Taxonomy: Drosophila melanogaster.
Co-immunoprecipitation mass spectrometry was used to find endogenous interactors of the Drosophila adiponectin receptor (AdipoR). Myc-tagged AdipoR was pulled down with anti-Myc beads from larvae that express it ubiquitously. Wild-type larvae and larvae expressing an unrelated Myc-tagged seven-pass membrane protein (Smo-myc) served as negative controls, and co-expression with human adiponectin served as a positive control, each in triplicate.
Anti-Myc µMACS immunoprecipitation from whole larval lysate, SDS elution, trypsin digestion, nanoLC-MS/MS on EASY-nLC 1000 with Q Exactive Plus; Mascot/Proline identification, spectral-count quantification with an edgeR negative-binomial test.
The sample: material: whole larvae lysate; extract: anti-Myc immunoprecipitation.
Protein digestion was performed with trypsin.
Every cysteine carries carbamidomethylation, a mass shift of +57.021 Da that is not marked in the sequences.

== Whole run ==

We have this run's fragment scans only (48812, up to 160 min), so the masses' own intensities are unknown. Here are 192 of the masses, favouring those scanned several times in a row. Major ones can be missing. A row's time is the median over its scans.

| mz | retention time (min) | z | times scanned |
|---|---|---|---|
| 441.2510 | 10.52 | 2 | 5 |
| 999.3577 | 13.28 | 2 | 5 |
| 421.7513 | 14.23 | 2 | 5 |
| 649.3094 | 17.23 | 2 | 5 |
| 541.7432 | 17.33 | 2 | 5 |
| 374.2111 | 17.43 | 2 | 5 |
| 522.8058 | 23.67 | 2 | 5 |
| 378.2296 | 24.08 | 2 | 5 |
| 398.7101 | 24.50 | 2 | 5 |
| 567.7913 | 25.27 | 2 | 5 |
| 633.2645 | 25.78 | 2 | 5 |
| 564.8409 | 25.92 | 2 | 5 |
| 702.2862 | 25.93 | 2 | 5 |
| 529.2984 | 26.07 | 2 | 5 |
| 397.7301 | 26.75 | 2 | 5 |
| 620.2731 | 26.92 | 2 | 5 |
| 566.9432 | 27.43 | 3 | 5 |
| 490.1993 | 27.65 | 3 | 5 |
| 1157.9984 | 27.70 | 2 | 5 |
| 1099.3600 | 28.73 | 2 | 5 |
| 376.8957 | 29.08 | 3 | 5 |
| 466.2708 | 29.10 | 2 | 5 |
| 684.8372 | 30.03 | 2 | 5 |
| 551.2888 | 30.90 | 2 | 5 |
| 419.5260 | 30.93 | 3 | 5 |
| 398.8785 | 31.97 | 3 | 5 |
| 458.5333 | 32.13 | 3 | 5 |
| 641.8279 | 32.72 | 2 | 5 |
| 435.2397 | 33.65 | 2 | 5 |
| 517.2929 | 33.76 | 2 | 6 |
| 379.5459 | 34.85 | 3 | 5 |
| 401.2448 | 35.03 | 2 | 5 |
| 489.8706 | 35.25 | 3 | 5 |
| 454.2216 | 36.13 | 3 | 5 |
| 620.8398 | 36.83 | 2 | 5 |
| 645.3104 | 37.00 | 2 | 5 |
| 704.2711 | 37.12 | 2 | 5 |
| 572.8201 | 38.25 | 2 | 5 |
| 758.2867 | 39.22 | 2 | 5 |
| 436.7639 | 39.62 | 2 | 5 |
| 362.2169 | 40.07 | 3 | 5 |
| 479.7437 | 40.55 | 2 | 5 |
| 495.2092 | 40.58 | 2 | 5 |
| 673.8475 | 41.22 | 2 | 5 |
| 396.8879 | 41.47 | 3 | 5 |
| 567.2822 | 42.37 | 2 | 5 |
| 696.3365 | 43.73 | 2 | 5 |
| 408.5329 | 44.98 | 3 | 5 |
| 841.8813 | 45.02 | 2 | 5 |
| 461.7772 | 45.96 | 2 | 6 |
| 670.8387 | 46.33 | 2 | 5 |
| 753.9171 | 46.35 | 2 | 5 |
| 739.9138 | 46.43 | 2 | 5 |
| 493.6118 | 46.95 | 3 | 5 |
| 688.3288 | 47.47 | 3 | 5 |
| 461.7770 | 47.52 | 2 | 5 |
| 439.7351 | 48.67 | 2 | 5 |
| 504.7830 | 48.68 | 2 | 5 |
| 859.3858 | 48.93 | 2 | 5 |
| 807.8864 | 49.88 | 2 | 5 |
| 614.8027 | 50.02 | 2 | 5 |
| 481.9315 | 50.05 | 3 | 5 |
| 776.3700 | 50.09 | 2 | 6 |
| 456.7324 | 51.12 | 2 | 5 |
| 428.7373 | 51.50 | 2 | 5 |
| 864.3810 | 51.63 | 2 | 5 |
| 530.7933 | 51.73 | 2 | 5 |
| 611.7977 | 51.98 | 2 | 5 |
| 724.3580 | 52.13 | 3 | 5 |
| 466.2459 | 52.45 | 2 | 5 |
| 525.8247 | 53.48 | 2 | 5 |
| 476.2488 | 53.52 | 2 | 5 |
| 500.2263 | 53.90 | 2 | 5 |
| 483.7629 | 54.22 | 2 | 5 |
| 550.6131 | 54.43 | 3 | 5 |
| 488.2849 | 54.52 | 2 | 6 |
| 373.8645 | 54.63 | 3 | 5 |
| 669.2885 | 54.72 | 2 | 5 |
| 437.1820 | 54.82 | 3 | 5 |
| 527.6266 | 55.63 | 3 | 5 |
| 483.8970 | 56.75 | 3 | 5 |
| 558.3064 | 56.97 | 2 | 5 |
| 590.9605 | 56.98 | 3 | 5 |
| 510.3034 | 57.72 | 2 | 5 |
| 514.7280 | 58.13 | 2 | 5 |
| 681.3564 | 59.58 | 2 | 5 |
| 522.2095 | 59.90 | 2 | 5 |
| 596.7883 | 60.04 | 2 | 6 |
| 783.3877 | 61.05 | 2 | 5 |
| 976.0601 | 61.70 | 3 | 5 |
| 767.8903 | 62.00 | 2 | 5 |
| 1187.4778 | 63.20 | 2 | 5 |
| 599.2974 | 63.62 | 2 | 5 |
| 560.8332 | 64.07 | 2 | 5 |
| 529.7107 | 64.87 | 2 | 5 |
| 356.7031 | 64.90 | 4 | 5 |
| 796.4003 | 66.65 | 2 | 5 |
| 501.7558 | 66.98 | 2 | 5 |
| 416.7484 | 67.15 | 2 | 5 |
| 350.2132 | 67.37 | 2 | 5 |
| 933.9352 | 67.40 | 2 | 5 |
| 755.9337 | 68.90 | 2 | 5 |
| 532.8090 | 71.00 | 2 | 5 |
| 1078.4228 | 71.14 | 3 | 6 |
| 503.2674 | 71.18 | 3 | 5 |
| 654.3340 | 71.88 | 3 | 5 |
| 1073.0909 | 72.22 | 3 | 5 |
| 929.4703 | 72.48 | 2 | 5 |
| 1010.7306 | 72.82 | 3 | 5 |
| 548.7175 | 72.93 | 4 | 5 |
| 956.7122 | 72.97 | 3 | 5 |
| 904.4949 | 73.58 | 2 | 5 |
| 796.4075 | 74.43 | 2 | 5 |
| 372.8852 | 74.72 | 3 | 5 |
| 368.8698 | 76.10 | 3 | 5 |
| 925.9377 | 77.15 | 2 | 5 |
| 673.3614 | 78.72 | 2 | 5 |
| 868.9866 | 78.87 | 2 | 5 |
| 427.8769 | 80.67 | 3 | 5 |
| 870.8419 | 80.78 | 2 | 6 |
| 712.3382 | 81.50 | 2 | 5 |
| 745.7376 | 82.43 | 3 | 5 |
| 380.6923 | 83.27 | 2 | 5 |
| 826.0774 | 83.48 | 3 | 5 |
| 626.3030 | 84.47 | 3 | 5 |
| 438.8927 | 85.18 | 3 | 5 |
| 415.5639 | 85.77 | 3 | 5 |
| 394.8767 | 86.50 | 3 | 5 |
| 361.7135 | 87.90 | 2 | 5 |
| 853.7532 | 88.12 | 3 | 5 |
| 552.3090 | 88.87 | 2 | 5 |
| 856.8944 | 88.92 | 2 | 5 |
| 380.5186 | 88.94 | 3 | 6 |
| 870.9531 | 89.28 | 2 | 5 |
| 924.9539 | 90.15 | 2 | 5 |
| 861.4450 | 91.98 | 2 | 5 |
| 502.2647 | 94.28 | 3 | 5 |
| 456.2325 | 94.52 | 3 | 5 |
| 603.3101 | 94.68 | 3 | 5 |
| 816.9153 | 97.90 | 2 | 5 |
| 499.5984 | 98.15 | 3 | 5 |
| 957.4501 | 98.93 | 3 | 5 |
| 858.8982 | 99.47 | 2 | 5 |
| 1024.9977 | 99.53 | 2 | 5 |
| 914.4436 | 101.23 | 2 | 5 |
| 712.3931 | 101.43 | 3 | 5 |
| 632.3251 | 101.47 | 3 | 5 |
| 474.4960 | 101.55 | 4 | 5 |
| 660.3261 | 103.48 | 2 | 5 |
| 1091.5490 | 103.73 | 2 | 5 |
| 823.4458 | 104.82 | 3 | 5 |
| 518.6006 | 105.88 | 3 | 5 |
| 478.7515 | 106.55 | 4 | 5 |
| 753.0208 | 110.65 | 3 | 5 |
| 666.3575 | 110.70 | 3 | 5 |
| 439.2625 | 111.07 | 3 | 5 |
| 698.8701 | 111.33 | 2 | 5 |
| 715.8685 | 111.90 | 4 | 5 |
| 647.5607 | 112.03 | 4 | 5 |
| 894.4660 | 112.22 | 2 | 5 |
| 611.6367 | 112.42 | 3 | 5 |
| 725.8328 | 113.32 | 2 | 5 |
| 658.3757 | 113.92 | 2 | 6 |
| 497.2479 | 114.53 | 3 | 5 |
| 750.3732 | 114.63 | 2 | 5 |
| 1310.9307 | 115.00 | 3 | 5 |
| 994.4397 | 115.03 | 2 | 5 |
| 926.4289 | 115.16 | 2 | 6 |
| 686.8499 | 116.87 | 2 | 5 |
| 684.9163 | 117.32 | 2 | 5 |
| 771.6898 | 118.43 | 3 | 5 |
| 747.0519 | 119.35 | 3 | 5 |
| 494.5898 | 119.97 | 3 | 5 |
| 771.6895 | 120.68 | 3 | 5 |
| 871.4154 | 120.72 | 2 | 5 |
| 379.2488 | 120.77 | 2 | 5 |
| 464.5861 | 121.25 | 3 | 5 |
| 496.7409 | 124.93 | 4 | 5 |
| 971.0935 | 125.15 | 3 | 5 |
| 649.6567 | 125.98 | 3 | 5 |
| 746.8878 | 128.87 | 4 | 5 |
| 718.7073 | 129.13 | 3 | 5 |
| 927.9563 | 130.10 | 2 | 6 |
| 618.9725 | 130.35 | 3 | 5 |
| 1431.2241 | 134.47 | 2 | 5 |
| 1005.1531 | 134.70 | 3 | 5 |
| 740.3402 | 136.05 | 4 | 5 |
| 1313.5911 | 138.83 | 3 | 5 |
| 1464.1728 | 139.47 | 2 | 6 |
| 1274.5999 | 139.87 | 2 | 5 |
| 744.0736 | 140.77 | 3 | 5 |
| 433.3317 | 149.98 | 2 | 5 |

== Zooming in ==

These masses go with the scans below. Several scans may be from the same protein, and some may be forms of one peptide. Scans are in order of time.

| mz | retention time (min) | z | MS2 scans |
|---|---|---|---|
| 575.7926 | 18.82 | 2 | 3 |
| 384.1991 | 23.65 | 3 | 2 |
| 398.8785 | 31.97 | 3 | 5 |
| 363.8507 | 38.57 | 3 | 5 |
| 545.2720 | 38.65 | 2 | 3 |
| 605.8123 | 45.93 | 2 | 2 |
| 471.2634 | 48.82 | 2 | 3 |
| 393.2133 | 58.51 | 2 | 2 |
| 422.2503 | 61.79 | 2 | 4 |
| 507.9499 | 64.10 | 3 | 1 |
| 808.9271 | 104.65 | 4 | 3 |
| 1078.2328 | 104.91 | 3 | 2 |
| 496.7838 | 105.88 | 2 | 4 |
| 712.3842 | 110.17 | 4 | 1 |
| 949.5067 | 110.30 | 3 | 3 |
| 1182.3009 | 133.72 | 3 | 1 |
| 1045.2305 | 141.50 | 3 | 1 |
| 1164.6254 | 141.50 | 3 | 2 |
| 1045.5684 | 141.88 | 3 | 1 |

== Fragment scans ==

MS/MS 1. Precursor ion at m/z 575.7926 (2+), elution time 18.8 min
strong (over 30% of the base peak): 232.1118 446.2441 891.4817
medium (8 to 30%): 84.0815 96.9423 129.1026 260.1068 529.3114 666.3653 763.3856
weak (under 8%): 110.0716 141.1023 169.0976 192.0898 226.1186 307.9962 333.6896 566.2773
Likeliest peptide: CVPQHPERK
ID confidence: probable, 90%
Peak assignments:
529.3114: y4
666.3653: y5
333.6896: y5^2
891.4817: y7
446.2441: y7^2
260.1068: b2
129.1026: y1-H2O
232.1118: a2
226.1186: int PQ
84.0815: K-NH3 immonium
110.0716: H immonium

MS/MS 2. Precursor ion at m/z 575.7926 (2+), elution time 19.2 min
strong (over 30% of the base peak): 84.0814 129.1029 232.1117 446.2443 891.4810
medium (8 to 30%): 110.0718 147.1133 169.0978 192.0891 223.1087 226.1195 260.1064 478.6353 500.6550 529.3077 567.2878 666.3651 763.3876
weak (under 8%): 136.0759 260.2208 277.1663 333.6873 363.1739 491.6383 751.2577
Same precursor as scan 1 and at about the same time. Recurring here: that scan's b2, y4, y5, y5^2, y7 and y7^2.
Likeliest peptide: CVPQHPERK
ID confidence: confident, 98%
Peak assignments:
147.1133: y1
529.3077: y4
666.3651: y5
333.6873: y5^2
891.4810: y7
446.2443: y7^2
260.1064: b2
129.1029: y1-H2O
232.1117: a2
226.1195: int PQ
84.0814: K-NH3 immonium
110.0718: H immonium

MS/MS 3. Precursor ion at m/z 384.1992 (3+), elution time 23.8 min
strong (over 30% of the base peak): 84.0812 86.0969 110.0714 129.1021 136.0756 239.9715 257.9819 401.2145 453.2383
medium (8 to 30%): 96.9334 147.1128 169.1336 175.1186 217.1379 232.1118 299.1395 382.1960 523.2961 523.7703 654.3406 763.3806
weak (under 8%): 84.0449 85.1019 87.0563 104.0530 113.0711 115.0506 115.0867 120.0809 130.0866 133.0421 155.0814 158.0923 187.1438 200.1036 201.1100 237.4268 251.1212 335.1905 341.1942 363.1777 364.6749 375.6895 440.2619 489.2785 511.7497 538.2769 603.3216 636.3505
Likeliest peptide: KCVPQHPER
ID confidence: confident, 99%
Peak assignments:
175.1186: y1
401.2145: y3
201.1100: y3^2
538.2769: y4
763.3806: y6
382.1960: y6^2
511.7497: y8^2
375.6895: b6^2
158.0923: y1-NH3
84.0449: E-H2O immonium
84.0812: K-NH3 immonium
110.0714: H immonium
133.0421: C(cam) immonium

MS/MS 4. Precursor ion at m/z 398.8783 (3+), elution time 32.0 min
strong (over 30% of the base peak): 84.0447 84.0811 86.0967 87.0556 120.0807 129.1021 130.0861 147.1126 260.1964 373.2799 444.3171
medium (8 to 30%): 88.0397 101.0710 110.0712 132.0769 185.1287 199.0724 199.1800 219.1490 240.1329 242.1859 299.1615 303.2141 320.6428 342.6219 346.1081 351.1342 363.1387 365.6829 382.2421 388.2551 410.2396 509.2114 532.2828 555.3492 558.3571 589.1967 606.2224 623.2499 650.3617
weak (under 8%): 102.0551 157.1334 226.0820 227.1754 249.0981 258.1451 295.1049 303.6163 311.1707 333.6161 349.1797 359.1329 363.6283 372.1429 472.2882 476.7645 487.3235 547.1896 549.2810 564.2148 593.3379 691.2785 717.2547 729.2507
Likeliest peptide: NQHENQAILK
ID confidence: confident, 99%
Peak assignments:
147.1126: y1
260.1964: y2
373.2799: y3
444.3171: y4
476.7645: y8^2
509.2114: b4
623.2499: b5
129.1021: y1-H2O
130.0861: y1-NH3
242.1859: y2-H2O
555.3492: y5-NH3
532.2828: y9-NH3^2
226.0820: b2-NH3
363.1387: b3-NH3
606.2224: b5-NH3
303.6163: b5-NH3^2
87.0556: a1
157.1334: int AI-CO
185.1287: int AI
199.1800: int IL-CO
227.1754: int IL
84.0447: E-H2O immonium
84.0811: K-NH3 immonium
86.0967: L/I immonium
101.0710: Q immonium
102.0551: E immonium
110.0712: H immonium

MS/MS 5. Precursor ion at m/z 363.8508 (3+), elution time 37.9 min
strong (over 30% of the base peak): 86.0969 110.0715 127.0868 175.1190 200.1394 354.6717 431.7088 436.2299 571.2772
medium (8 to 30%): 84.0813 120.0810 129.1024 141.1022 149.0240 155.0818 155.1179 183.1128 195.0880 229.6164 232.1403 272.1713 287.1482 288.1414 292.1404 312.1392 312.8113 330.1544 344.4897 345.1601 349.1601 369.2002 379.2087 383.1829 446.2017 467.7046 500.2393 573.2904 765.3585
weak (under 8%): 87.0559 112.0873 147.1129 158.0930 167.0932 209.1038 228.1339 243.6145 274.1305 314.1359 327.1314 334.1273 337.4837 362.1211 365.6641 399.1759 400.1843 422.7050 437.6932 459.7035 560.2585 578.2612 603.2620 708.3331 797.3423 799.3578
Likeliest peptide: NLPGHAMGHR
ID confidence: confident, 99%
Peak assignments:
175.1190: y1
369.2002: y3
500.2393: y4
571.2772: y5
708.3331: y6
354.6717: y6^2
765.3585: y7
383.1829: y7^2
431.7088: y8^2
288.1414: y8^3
228.1339: b2
158.0930: y1-NH3
87.0559: a1
200.1394: a2
127.0868: int PG-CO
155.0818: int PG
167.0932: int GH-CO
195.0880: int GH
209.1038: int HA
292.1404: int PGH
86.0969: L/I immonium
110.0715: H immonium
112.0873: R-NH3 immonium

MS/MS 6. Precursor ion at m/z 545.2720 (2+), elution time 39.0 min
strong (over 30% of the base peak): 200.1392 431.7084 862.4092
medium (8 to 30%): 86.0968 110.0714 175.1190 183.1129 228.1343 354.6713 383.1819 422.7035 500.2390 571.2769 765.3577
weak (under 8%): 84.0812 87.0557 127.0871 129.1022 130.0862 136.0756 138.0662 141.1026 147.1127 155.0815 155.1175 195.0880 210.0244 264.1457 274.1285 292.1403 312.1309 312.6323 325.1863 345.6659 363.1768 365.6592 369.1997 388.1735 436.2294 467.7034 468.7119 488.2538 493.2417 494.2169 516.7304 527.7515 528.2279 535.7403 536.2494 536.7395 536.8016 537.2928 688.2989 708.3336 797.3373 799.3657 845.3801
The same neutral mass as scan 5, at another charge. The peaks in common include that scan's y3, y4, y5, y6, y6^2, y7, y7^2 and y8^2.
Likeliest peptide: NLPGHAMGHR
ID confidence: confident, 99%
Peak assignments:
175.1190: y1
369.1997: y3
500.2390: y4
571.2769: y5
708.3336: y6
354.6713: y6^2
765.3577: y7
383.1819: y7^2
862.4092: y8
431.7084: y8^2
488.2538: y9^2
228.1343: b2
325.1863: b3
845.3801: y8-NH3
87.0557: a1
200.1392: a2
127.0871: int PG-CO
155.0815: int PG
195.0880: int GH
292.1403: int PGH
363.1768: int PGHA
494.2169: int PGHAM
86.0968: L/I immonium
110.0714: H immonium

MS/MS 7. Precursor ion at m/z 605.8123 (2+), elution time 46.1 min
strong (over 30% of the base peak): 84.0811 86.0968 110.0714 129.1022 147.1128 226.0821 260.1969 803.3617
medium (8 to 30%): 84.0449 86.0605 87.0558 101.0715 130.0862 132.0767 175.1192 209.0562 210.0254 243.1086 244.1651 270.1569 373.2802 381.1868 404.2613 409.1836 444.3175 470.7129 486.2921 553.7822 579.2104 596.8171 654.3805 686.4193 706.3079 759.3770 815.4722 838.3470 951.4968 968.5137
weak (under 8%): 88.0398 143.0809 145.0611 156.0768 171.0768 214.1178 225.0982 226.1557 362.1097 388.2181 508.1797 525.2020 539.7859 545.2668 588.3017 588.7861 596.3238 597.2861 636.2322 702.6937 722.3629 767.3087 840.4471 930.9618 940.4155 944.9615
Relative to scan 4, this peptide measures about 16.00 Da heavier. Recurring here: scan 4's y1, y2, y3 and y4. Moved by the same mass: that scan's b4 to 525.2020.
Likeliest peptide: NQH(+15.99)ENQAILK
ID confidence: likely, 75%
Peak assignments:
147.1128: y1
260.1969: y2
373.2802: y3
444.3175: y4
686.4193: y6
968.5137: y8
243.1086: b2
525.2020: b4
767.3087: b6
838.3470: b7
129.1022: y1-H2O
130.0862: y1-NH3
951.4968: y8-NH3
539.7859: y9-H2O^2
225.0982: b2-H2O
226.0821: b2-NH3
508.1797: b4-NH3
87.0558: a1
84.0449: E-H2O immonium
84.0811: K-NH3 immonium
86.0968: L/I immonium
101.0715: Q immonium
110.0714: H immonium

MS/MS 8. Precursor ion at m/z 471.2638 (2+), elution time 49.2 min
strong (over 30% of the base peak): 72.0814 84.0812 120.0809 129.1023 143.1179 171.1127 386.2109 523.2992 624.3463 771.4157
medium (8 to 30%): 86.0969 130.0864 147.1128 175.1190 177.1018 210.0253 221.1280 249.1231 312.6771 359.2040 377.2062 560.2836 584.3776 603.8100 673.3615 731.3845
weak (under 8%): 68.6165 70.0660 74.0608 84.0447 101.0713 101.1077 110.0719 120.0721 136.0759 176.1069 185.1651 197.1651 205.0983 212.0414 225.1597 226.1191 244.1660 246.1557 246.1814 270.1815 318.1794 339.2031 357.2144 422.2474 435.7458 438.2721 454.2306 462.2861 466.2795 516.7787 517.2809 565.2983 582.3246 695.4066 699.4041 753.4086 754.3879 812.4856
Likeliest peptide: AVFTGYKR
ID confidence: confident, 99%
Peak assignments:
175.1190: y1
466.2795: y3
523.2992: y4
624.3463: y5
312.6771: y5^2
771.4157: y6
386.2109: y6^2
435.7458: y7^2
171.1127: b2
318.1794: b3
753.4086: y6-H2O
754.3879: y6-NH3
377.2062: y6-H2O^2
143.1179: a2
221.1280: int FT-CO
249.1231: int FT
72.0814: V immonium
74.0608: T immonium
84.0812: K-NH3 immonium
101.1077: K immonium
120.0809: F immonium
136.0759: Y immonium
Likely co-fragmented peptide: KLDPQIVK, charge 2, m/z 470.79; its peaks: y1 147.1128, y2 246.1814, b3 357.2144, b5 582.3246, y5 584.3776, b6 695.4066, y6 699.4041, y7 812.4856

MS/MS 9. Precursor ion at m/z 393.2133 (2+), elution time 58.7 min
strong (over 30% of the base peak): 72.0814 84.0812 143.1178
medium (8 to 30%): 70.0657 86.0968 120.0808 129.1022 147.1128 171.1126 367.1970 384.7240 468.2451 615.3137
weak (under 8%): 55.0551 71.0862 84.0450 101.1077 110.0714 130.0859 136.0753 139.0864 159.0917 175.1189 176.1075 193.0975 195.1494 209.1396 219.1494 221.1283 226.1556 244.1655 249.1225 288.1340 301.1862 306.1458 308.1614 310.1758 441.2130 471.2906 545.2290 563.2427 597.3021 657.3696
Compared with scan 8, the neutral mass is about 156.10 Da lighter. Recurring here: scan 8's b2. Shifted by that mass, divided by the ion's charge: scan 8's y3 to 310.1758 (y2 here), y4 to 367.1970 (y3 here), y5 to 468.2451 (y4 here), y6 to 615.3137 (y5 here), y6^2 to 308.1614 (y5^2 here).
Likeliest peptide: AVFTGYK
ID confidence: confident, 99%
Peak assignments:
147.1128: y1
310.1758: y2
367.1970: y3
468.2451: y4
615.3137: y5
308.1614: y5^2
171.1126: b2
129.1022: y1-H2O
130.0859: y1-NH3
597.3021: y5-H2O
143.1178: a2
221.1283: int FT-CO
249.1225: int FT
288.1340: int FTG-H2O
306.1458: int FTG
72.0814: V immonium
84.0812: K-NH3 immonium
101.1077: K immonium
120.0808: F immonium
136.0753: Y immonium

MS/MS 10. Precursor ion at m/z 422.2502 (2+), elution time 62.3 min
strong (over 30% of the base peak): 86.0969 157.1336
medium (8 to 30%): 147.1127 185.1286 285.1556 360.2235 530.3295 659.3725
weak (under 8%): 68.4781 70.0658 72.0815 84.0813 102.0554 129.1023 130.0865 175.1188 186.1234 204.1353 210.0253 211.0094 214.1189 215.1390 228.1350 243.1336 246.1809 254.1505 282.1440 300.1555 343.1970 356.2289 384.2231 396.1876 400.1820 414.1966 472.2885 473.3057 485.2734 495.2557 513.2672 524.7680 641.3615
Likeliest peptide: ALEGINVK
ID confidence: confident, 99%
Peak assignments:
147.1127: y1
246.1809: y2
360.2235: y3
473.3057: y4
530.3295: y5
659.3725: y6
185.1286: b2
129.1023: y1-H2O
130.0865: y1-NH3
343.1970: y3-NH3
641.3615: y6-H2O
157.1336: a2
186.1234: int NV-CO
214.1189: int NV
215.1390: int LE-CO
228.1350: int IN
243.1336: int LE
282.1440: int LEG-H2O
285.1556: int GIN
300.1555: int LEG
384.2231: int GINV
414.1966: int EGIN
72.0815: V immonium
84.0813: K-NH3 immonium
86.0969: L/I immonium
102.0554: E immonium

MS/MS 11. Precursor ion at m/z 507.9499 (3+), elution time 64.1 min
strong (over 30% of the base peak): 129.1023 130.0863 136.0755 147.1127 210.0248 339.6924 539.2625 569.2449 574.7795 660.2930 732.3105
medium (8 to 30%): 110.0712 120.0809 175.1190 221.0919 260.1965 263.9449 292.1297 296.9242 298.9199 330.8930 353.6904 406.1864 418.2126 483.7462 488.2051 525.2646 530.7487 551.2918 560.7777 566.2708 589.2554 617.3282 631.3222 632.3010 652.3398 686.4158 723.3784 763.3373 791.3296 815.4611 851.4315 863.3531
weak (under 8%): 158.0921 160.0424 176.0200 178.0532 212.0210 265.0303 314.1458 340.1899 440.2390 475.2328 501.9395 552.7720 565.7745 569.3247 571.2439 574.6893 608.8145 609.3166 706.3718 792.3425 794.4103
Likeliest peptide: GLRNQHENQAILK isolated at M+1
ID confidence: confident, 99%
Peak assignments:
147.1127: y1
260.1965: y2
686.4158: y6
815.4611: y7
706.3718: b6
353.6904: b6^2
418.2126: b7^2
475.2328: b8^2
539.2625: b9^2
574.7795: b10^2
631.3222: b11^2
129.1023: y1-H2O
130.0863: y1-NH3
530.7487: b9-NH3^2
565.7745: b10-H2O^2
566.2708: b10-NH3^2
501.9395: precursor-NH3^3
314.1458: int NQA
110.0712: H immonium

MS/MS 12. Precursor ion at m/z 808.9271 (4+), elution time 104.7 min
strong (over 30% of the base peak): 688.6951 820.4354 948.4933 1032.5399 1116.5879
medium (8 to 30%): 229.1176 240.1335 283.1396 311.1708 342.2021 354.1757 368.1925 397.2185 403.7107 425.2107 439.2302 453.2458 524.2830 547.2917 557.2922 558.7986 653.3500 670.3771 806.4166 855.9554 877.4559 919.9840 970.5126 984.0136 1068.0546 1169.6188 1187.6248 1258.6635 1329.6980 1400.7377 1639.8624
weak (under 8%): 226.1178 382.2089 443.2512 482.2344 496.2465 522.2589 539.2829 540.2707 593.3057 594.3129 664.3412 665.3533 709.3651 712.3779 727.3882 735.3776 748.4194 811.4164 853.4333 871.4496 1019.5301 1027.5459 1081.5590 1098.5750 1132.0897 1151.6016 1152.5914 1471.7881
Likeliest peptide: DLITNIGSGVGAAPAGGAAPAAAAAAPAAESKKEEK
ID confidence: confident, 99%
Peak assignments:
748.4194: y6
877.4559: y7
439.2302: y7^2
948.4933: y8
1019.5301: y9
1116.5879: y10
558.7986: y10^2
1187.6248: y11
594.3129: y11^2
1258.6635: y12
1329.6980: y13
665.3533: y13^2
1400.7377: y14
1471.7881: y15
1639.8624: y17
820.4354: y17^2
547.2917: y17^3
855.9554: y18^2
919.9840: y20^2
984.0136: y22^2
1032.5399: y23^2
688.6951: y23^3
1068.0546: y24^2
712.3779: y24^3
1132.0897: y26^2
229.1176: b2
342.2021: b3
443.2512: b4
557.2922: b5
670.3771: b6
871.4496: b9
970.5126: b10
1027.5459: b11
1098.5750: b12
1169.6188: b13
539.2829: b5-H2O
540.2707: b5-NH3
653.3500: b6-NH3
853.4333: b9-H2O
1081.5590: b12-NH3
1151.6016: b13-H2O
1152.5914: b13-NH3
226.1178: int PAG
240.1335: int AAP
283.1396: int PAGG
311.1708: int AAPA
354.1757: int PAGGA
382.2089: int PAAAA
425.2107: int PAGGAA
453.2458: int PAAAAA

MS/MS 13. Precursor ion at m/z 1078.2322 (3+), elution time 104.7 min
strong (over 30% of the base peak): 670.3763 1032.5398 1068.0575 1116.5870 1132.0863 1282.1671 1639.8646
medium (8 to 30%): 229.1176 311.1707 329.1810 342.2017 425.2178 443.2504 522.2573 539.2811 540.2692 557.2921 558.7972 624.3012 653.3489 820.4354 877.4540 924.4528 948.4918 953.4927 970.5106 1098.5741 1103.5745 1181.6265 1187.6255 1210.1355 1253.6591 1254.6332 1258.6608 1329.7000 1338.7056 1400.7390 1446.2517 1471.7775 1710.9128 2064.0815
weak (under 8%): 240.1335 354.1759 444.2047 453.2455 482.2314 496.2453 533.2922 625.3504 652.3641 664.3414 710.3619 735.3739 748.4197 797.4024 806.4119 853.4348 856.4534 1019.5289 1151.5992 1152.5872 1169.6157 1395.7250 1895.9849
The same neutral mass as scan 12, at another charge and at about the same time. The peaks in common include that scan's y13, y14, y15, y17, y17^2, y23^2, y24^2 and y26^2.
Likeliest peptide: DLITNIGSGVGAAPAGGAAPAAAAAAPAAESKKEEK
ID confidence: confident, 99%
Peak assignments:
533.2922: y4
748.4197: y6
877.4540: y7
948.4918: y8
1019.5289: y9
1116.5870: y10
558.7972: y10^2
1187.6255: y11
1258.6608: y12
1329.7000: y13
1400.7390: y14
1471.7775: y15
1639.8646: y17
820.4354: y17^2
1710.9128: y18
1895.9849: y21
2064.0815: y23
1032.5398: y23^2
1068.0575: y24^2
1103.5745: y25^2
1132.0863: y26^2
1181.6265: y27^2
1210.1355: y28^2
1253.6591: y29^2
1282.1671: y30^2
1338.7056: y31^2
1395.7250: y32^2
1446.2517: y33^2
229.1176: b2
342.2017: b3
443.2504: b4
557.2921: b5
670.3763: b6
970.5106: b10
1098.5741: b12
1169.6157: b13
539.2811: b5-H2O
540.2692: b5-NH3
652.3641: b6-H2O
653.3489: b6-NH3
797.4024: b8-NH3
853.4348: b9-H2O
953.4927: b10-NH3
1151.5992: b13-H2O
1152.5872: b13-NH3
240.1335: int AAP
311.1707: int AAPA
329.1810: int ITN
354.1759: int PAGGA
453.2455: int PAAAAA

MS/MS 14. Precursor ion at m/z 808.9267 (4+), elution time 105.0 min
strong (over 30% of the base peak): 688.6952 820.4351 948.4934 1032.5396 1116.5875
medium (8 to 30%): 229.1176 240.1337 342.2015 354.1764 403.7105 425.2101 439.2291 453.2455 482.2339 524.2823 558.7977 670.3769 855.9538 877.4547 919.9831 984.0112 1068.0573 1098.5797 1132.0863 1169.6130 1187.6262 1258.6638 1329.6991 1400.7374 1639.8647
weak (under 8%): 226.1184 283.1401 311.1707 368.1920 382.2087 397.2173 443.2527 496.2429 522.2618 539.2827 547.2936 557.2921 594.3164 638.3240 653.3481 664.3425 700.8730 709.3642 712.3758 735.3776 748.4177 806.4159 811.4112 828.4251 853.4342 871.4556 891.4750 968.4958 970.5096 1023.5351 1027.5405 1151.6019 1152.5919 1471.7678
Same precursor as scan 12 and at about the same time. The peaks in common include that scan's y18^2, y20^2, y22^2, y23^2, y23^3, y24^2, y24^3 and y26^2.
Likeliest peptide: DLITNIGSGVGAAPAGGAAPAAAAAAPAAESKKEEK
ID confidence: confident, 99%
Peak assignments:
748.4177: y6
877.4547: y7
948.4934: y8
1116.5875: y10
558.7977: y10^2
1187.6262: y11
594.3164: y11^2
1258.6638: y12
1329.6991: y13
1400.7374: y14
700.8730: y14^2
1471.7678: y15
1639.8647: y17
820.4351: y17^2
547.2936: y17^3
855.9538: y18^2
891.4750: y19^2
919.9831: y20^2
984.0112: y22^2
1032.5396: y23^2
688.6952: y23^3
1068.0573: y24^2
712.3758: y24^3
1132.0863: y26^2
229.1176: b2
342.2015: b3
443.2527: b4
557.2921: b5
670.3769: b6
871.4556: b9
1027.5405: b11
1098.5797: b12
1169.6130: b13
1023.5351: y23-H2O^2
539.2827: b5-H2O
653.3481: b6-NH3
853.4342: b9-H2O
1151.6019: b13-H2O
1152.5919: b13-NH3
226.1184: int PAG
240.1337: int AAP
283.1401: int PAGG
311.1707: int AAPA
354.1764: int PAGGA
382.2087: int PAAAA
453.2455: int PAAAAA

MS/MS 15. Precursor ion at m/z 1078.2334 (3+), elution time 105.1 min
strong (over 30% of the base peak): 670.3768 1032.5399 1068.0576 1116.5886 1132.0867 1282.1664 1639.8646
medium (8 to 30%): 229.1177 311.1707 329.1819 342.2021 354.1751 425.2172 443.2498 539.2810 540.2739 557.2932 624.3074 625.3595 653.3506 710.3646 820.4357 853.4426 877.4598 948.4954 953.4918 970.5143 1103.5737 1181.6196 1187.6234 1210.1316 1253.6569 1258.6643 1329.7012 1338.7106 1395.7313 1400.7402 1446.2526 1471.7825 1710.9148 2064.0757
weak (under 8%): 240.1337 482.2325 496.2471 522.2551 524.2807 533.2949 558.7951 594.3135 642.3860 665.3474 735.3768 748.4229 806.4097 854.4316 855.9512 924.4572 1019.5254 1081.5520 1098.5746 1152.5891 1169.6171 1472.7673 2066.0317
Same neutral mass as scan 14, in a different charge state and at about the same time. Shared peaks include scan 14's y14, y15, y17, y17^2, y18^2, y23^2, y24^2 and y26^2.
Likeliest peptide: DLITNIGSGVGAAPAGGAAPAAAAAAPAAESKKEEK
ID confidence: confident, 99%
Peak assignments:
533.2949: y4
748.4229: y6
877.4598: y7
948.4954: y8
1019.5254: y9
1116.5886: y10
558.7951: y10^2
1187.6234: y11
594.3135: y11^2
1258.6643: y12
1329.7012: y13
665.3474: y13^2
1400.7402: y14
1471.7825: y15
1639.8646: y17
820.4357: y17^2
1710.9148: y18
855.9512: y18^2
2064.0757: y23
1032.5399: y23^2
1068.0576: y24^2
1103.5737: y25^2
1132.0867: y26^2
1181.6196: y27^2
1210.1316: y28^2
1253.6569: y29^2
1282.1664: y30^2
1338.7106: y31^2
1395.7313: y32^2
1446.2526: y33^2
229.1177: b2
342.2021: b3
443.2498: b4
557.2932: b5
670.3768: b6
970.5143: b10
1098.5746: b12
1169.6171: b13
539.2810: b5-H2O
540.2739: b5-NH3
653.3506: b6-NH3
710.3646: b7-NH3
853.4426: b9-H2O
854.4316: b9-NH3
953.4918: b10-NH3
1081.5520: b12-NH3
1152.5891: b13-NH3
642.3860: a6
240.1337: int AAP
311.1707: int AAPA
329.1819: int ITN
354.1751: int PAGGA
425.2172: int PAGGAA

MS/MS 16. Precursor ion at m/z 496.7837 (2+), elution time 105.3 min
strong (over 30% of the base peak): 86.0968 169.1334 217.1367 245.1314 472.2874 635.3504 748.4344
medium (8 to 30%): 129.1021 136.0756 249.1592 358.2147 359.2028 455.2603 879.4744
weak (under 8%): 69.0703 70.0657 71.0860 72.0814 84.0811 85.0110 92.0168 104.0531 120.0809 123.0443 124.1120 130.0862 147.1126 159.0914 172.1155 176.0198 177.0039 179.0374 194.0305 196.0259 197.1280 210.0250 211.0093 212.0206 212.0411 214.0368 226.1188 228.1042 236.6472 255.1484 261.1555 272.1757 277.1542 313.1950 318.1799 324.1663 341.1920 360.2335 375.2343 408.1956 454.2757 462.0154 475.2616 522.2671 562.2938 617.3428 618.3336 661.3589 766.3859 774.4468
Likeliest peptide: IMLYPSRI
ID confidence: confident, 99%
Peak assignments:
375.2343: y3
472.2874: y4
236.6472: y4^2
635.3504: y5
318.1799: y5^2
748.4344: y6
879.4744: y7
245.1314: b2
358.2147: b3
618.3336: b5
454.2757: y4-H2O
455.2603: y4-NH3
617.3428: y5-H2O
217.1367: a2
249.1592: int LY-CO
277.1542: int LY
341.1920: int PSR
408.1956: int MLY
70.0657: P immonium
86.0968: L/I immonium
104.0531: M immonium
136.0756: Y immonium

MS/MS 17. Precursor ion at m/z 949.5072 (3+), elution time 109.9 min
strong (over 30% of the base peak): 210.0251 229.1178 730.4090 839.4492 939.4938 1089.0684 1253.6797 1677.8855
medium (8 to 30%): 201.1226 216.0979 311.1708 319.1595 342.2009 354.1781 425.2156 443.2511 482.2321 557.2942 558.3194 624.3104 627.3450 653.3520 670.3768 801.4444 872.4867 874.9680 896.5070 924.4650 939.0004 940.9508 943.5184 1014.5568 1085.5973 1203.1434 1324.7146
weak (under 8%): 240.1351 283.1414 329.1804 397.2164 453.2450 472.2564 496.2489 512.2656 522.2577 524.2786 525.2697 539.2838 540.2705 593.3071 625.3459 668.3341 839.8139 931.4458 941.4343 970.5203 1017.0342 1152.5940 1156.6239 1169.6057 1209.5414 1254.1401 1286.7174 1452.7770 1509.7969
Relative to scan 13, this peptide measures about 386.17 Da lighter. Recurring here: scan 13's b2, b3, b4, b5, b6, b10 and b13. Moved by the same mass: scan 13's y10 to 730.4090 (y7 here), y11 to 801.4444 (y8 here), y12 to 872.4867 (y9 here), y13 to 943.5184 (y10 here), y14 to 1014.5568 (y11 here).
Likeliest peptide: DLITNIGSGVGAAPAGGAAPAAAAAAPAAESKK
ID confidence: confident, 99%
Peak assignments:
730.4090: y7
801.4444: y8
872.4867: y9
943.5184: y10
472.2564: y10^2
1014.5568: y11
1085.5973: y12
1156.6239: y13
1253.6797: y14
627.3450: y14^2
1324.7146: y15
1452.7770: y17
1509.7969: y18
1677.8855: y20
839.4492: y20^2
874.9680: y21^2
939.0004: y23^2
1017.0342: y25^2
1089.0684: y27^2
229.1178: b2
342.2009: b3
443.2511: b4
557.2942: b5
670.3768: b6
970.5203: b10
1169.6057: b13
539.2838: b5-H2O
540.2705: b5-NH3
653.3520: b6-NH3
1152.5940: b13-NH3
201.1226: a2
216.0979: int TN
240.1351: int AAP
283.1414: int PAGG
311.1708: int AAPA
329.1804: int ITN
354.1781: int PAGGA
425.2156: int PAGGAA
453.2450: int PAAAAA
939.4938: y23^2 isotope

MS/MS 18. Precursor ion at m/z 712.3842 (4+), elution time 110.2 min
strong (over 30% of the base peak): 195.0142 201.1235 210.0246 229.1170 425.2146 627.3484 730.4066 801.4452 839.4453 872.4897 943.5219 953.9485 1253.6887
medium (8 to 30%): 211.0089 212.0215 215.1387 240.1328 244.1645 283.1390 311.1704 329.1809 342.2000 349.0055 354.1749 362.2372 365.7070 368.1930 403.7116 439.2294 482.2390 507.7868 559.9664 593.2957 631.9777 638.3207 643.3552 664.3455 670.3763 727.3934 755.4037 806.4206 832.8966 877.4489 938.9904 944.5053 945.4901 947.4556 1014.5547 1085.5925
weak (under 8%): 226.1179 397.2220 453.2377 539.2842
Same neutral mass as scan 17, at another charge and at about the same time. The peaks in common include that scan's y9, y10, y11, y12, y14, y14^2, y20^2 and y23^2.
Likeliest peptide: DLITNIGSGVGAAPAGGAAPAAAAAAPAAESKK
ID confidence: probable, 90%
Peak assignments:
362.2372: y3
730.4066: y7
365.7070: y7^2
801.4452: y8
872.4897: y9
943.5219: y10
1014.5547: y11
507.7868: y11^2
1085.5925: y12
1253.6887: y14
627.3484: y14^2
755.4037: y18^2
839.4453: y20^2
559.9664: y20^3
938.9904: y23^2
229.1170: b2
342.2000: b3
670.3763: b6
727.3934: b7
539.2842: b5-H2O
201.1235: a2
215.1387: int IT
226.1179: int PAG
240.1328: int AAP
283.1390: int PAGG
311.1704: int AAPA
329.1809: int ITN
354.1749: int PAGGA
425.2146: int PAGGAA

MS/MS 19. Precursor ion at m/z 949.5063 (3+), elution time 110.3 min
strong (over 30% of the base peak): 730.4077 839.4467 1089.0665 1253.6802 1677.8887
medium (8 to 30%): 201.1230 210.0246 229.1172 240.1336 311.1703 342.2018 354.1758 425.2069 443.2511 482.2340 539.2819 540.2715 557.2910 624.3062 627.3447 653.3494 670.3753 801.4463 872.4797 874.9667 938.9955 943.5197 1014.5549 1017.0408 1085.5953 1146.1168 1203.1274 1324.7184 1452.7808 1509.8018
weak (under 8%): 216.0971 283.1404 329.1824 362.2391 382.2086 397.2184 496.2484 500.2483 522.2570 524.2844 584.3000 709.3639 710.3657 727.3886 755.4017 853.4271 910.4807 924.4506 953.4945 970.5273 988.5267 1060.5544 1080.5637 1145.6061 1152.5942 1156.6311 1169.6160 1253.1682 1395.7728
The same precursor as scan 17 and at about the same time. Shared peaks include that scan's y17, y18, y20, y20^2, y21^2, y23^2, y25^2 and y27^2.
Likeliest peptide: DLITNIGSGVGAAPAGGAAPAAAAAAPAAESKK
ID confidence: confident, 99%
Peak assignments:
362.2391: y3
730.4077: y7
801.4463: y8
872.4797: y9
943.5197: y10
1014.5549: y11
1085.5953: y12
1156.6311: y13
1253.6802: y14
627.3447: y14^2
1324.7184: y15
1452.7808: y17
1509.8018: y18
755.4017: y18^2
1677.8887: y20
839.4467: y20^2
874.9667: y21^2
910.4807: y22^2
938.9955: y23^2
988.5267: y24^2
1017.0408: y25^2
1060.5544: y26^2
1089.0665: y27^2
1145.6061: y28^2
229.1172: b2
342.2018: b3
443.2511: b4
557.2910: b5
670.3753: b6
727.3886: b7
970.5273: b10
1169.6160: b13
539.2819: b5-H2O
540.2715: b5-NH3
653.3494: b6-NH3
710.3657: b7-NH3
953.4945: b10-NH3
1080.5637: b12-H2O
1152.5942: b13-NH3
201.1230: a2
216.0971: int TN
240.1336: int AAP
283.1404: int PAGG
311.1703: int AAPA
329.1824: int ITN
354.1758: int PAGGA
382.2086: int PAAAA
584.3000: int PAAESK
1146.1168: y28^2 isotope

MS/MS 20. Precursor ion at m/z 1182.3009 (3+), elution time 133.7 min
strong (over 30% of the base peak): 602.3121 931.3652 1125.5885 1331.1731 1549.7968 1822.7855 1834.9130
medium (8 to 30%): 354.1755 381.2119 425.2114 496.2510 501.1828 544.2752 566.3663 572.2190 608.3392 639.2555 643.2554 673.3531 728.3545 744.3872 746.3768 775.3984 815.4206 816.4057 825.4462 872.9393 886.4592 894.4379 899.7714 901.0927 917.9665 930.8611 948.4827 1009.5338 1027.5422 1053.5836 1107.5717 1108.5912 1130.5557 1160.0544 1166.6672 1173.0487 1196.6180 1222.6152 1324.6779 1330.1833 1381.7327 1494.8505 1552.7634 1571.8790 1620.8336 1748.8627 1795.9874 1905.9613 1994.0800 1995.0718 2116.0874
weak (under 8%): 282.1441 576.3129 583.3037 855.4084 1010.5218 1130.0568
Likeliest peptide: ALEGINVKDLITNIGSGVGAAPAGGAAPAAAAAAPAAESK isolated at M+2
ID confidence: probable, 90%
Peak assignments:
602.3121: y6
673.3531: y7
744.3872: y8
815.4206: y9
886.4592: y10
1125.5885: y13
1196.6180: y14
1324.6779: y16
1549.7968: y19
775.3984: y19^2
1620.8336: y20
1748.8627: y22
1053.5836: b10
1166.6672: b11
1494.8505: b14
1994.0800: b21
1010.5218: y12-H2O
1107.5717: y13-H2O
1130.0568: y28-NH3^2
354.1755: int PAGGA
425.2114: int PAGGAA
1130.5557: y28-NH3^2 isotope
1995.0718: b21 isotope

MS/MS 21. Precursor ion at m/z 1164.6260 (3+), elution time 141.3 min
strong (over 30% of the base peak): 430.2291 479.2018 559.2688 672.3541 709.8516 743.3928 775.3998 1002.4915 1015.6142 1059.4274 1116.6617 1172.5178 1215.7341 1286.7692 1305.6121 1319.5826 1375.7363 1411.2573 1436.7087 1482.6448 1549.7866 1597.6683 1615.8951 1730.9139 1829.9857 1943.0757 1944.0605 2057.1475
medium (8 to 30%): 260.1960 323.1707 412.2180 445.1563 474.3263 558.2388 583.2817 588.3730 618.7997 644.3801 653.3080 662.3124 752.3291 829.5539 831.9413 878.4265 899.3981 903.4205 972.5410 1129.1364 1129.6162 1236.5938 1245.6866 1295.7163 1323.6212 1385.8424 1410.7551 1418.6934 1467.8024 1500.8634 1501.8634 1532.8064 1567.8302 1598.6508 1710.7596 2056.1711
Likeliest peptide: (+42.01)-STKAELACVYASLILVDDDVAVTGEKINTILK
ID confidence: confident, 99%
Peak assignments:
260.1960: y2
474.3263: y4
588.3730: y5
829.5539: y7
1015.6142: y9
1116.6617: y10
1215.7341: y11
1286.7692: y12
1385.8424: y13
1500.8634: y14
1615.8951: y15
1730.9139: y16
1829.9857: y17
1943.0757: y18
2056.1711: y19
1245.6866: y23^2
1410.7551: y26^2
430.2291: b4
559.2688: b5
672.3541: b6
743.3928: b7
903.4205: b8
1002.4915: b9
583.2817: b10^2
1236.5938: b11
618.7997: b11^2
1323.6212: b12
662.3124: b12^2
1436.7087: b13
1549.7866: b14
775.3998: b14^2
831.9413: b15^2
412.2180: b4-H2O
1305.6121: b12-H2O
653.3080: b12-H2O^2
1418.6934: b13-H2O
709.8516: b13-H2O^2
445.1563: int VDDD
1411.2573: y26^2 isotope
1501.8634: y14 isotope

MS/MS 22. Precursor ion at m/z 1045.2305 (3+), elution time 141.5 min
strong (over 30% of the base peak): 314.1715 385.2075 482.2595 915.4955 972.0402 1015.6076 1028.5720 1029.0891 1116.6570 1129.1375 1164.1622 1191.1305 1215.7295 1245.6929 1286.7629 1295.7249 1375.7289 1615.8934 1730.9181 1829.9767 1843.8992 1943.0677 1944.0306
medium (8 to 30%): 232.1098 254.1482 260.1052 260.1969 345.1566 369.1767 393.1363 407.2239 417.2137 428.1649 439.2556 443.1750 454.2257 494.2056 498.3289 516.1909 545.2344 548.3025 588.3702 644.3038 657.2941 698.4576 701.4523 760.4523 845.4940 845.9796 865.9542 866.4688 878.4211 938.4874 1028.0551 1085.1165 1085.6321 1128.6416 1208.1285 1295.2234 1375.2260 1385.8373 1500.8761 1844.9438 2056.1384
Against scan 21, the neutral mass is about 358.19 Da lighter. The peaks in common include that scan's y13, y14, y15, y16, y17, y18, y19 and y23^2. Shifted by that mass: scan 21's b6 to 314.1715 (b3 here), b7 to 385.2075 (b4 here), b8 to 545.2344 (b5 here), b9 to 644.3038 (b6 here), b11 to 878.4211 (b8 here).
Likeliest peptide: AELACVYASLILVDDDVAVTGEKINTILK
ID confidence: confident, 99%
Peak assignments:
260.1969: y2
588.3702: y5
701.4523: y6
1015.6076: y9
1116.6570: y10
1215.7295: y11
1286.7629: y12
1385.8373: y13
1500.8761: y14
1615.8934: y15
1730.9181: y16
865.9542: y16^2
1829.9767: y17
915.4955: y17^2
1943.0677: y18
972.0402: y18^2
2056.1384: y19
1028.5720: y19^2
1085.1165: y20^2
1128.6416: y21^2
1164.1622: y22^2
1245.6929: y23^2
1295.2234: y24^2
1375.2260: y25^2
314.1715: b3
385.2075: b4
545.2344: b5
644.3038: b6
878.4211: b8
1208.1285: b23-H2O^2
232.1098: int CV-CO
260.1052: int CV
345.1566: int LAC
494.2056: int ACVY
1129.1375: y21^2 isotope
1295.7249: y24^2 isotope

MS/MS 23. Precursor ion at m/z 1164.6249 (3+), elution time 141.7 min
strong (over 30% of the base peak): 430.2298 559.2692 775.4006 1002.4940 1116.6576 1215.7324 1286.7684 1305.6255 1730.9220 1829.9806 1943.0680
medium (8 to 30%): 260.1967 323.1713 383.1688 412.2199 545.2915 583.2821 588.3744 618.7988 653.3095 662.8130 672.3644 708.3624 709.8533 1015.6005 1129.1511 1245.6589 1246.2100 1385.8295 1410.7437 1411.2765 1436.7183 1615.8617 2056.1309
Same precursor as scan 21 and at about the same time. Shared peaks include scan 21's y12, y13, y15, y16, y17, y18, y19 and y26^2.
Likeliest peptide: (+42.01)-STKAELACVYASLILVDDDVAVTGEKINTILK
ID confidence: confident, 99%
Peak assignments:
260.1967: y2
588.3744: y5
1015.6005: y9
1116.6576: y10
1215.7324: y11
1286.7684: y12
1385.8295: y13
1615.8617: y15
1730.9220: y16
1829.9806: y17
1943.0680: y18
2056.1309: y19
1410.7437: y26^2
430.2298: b4
559.2692: b5
672.3644: b6
1002.4940: b9
583.2821: b10^2
618.7988: b11^2
1436.7183: b13
775.4006: b14^2
412.2199: b4-H2O
1305.6255: b12-H2O
653.3095: b12-H2O^2
709.8533: b13-H2O^2

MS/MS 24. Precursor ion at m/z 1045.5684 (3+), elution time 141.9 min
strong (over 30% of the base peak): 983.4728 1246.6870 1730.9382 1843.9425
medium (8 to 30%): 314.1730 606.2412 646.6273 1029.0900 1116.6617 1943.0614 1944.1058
Likeliest peptide: AELACVYASLILVDDDVAVTGEKINTILK isolated at M+1
ID confidence: possible, 60%
Peak assignments:
1116.6617: y10
1730.9382: y16
1943.0614: y18
314.1730: b3

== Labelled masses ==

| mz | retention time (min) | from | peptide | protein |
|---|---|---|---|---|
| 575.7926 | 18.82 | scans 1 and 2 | CVPQHPERK | RpL35A |
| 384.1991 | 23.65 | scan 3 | KCVPQHPER | RpL35A |
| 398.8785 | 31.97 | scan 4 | NQHENQAILK | RpL35A |
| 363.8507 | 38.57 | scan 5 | NLPGHAMGHR | RpL35A |
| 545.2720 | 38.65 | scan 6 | NLPGHAMGHR | RpL35A |
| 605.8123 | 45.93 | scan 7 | NQH(+15.99)ENQAILK (uncertain) | RpL35A, if the peptide is right |
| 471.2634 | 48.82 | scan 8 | AVFTGYKR | RpL35A |
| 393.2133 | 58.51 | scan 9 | AVFTGYK | RpL35A |
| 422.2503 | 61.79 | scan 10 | ALEGINVK | RpLP1 |
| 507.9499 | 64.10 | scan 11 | GLRNQHENQAILK isolated at M+1 | RpL35A |
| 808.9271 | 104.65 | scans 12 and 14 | DLITNIGSGVGAAPAGGAAPAAAAAAPAAESKKEEK | RpLP1 |
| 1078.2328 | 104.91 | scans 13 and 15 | DLITNIGSGVGAAPAGGAAPAAAAAAPAAESKKEEK | RpLP1 |
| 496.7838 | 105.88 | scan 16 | IMLYPSRI | RpL35A |
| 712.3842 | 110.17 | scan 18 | DLITNIGSGVGAAPAGGAAPAAAAAAPAAESKK | RpLP1 |
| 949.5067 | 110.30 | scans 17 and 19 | DLITNIGSGVGAAPAGGAAPAAAAAAPAAESKK | RpLP1 |
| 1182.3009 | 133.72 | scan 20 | ALEGINVKDLITNIGSGVGAAPAGGAAPAAAAAAPAAESK isolated at M+2 | RpLP1 |
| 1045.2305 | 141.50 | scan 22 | AELACVYASLILVDDDVAVTGEKINTILK | RpLP1 |
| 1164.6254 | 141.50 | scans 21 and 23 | (+42.01)-STKAELACVYASLILVDDDVAVTGEKINTILK | RpLP1 |
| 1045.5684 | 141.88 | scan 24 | AELACVYASLILVDDDVAVTGEKINTILK isolated at M+1 (uncertain) | RpLP1, if the peptide is right |

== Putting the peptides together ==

- Scans 1, 2, 3, 4, 5, 6, 8, 9, 11 and 16: 8 peptides of Large ribosomal subunit protein eL33 (RpL35A, Q9VNB9). These scans cover residues 54-74, 102-111, 138-147 and 150-157 of its 157 residues. Scan 7 may belong here too.
- Scans 10, 12, 13, 14, 15, 17, 18, 19, 20, 21, 22 and 23: 6 peptides of Large ribosomal subunit protein P1 (RpLP1, P08570). These scans cover residues 2-33 and 50-93 of its 112 residues. Scan 24 may belong here too.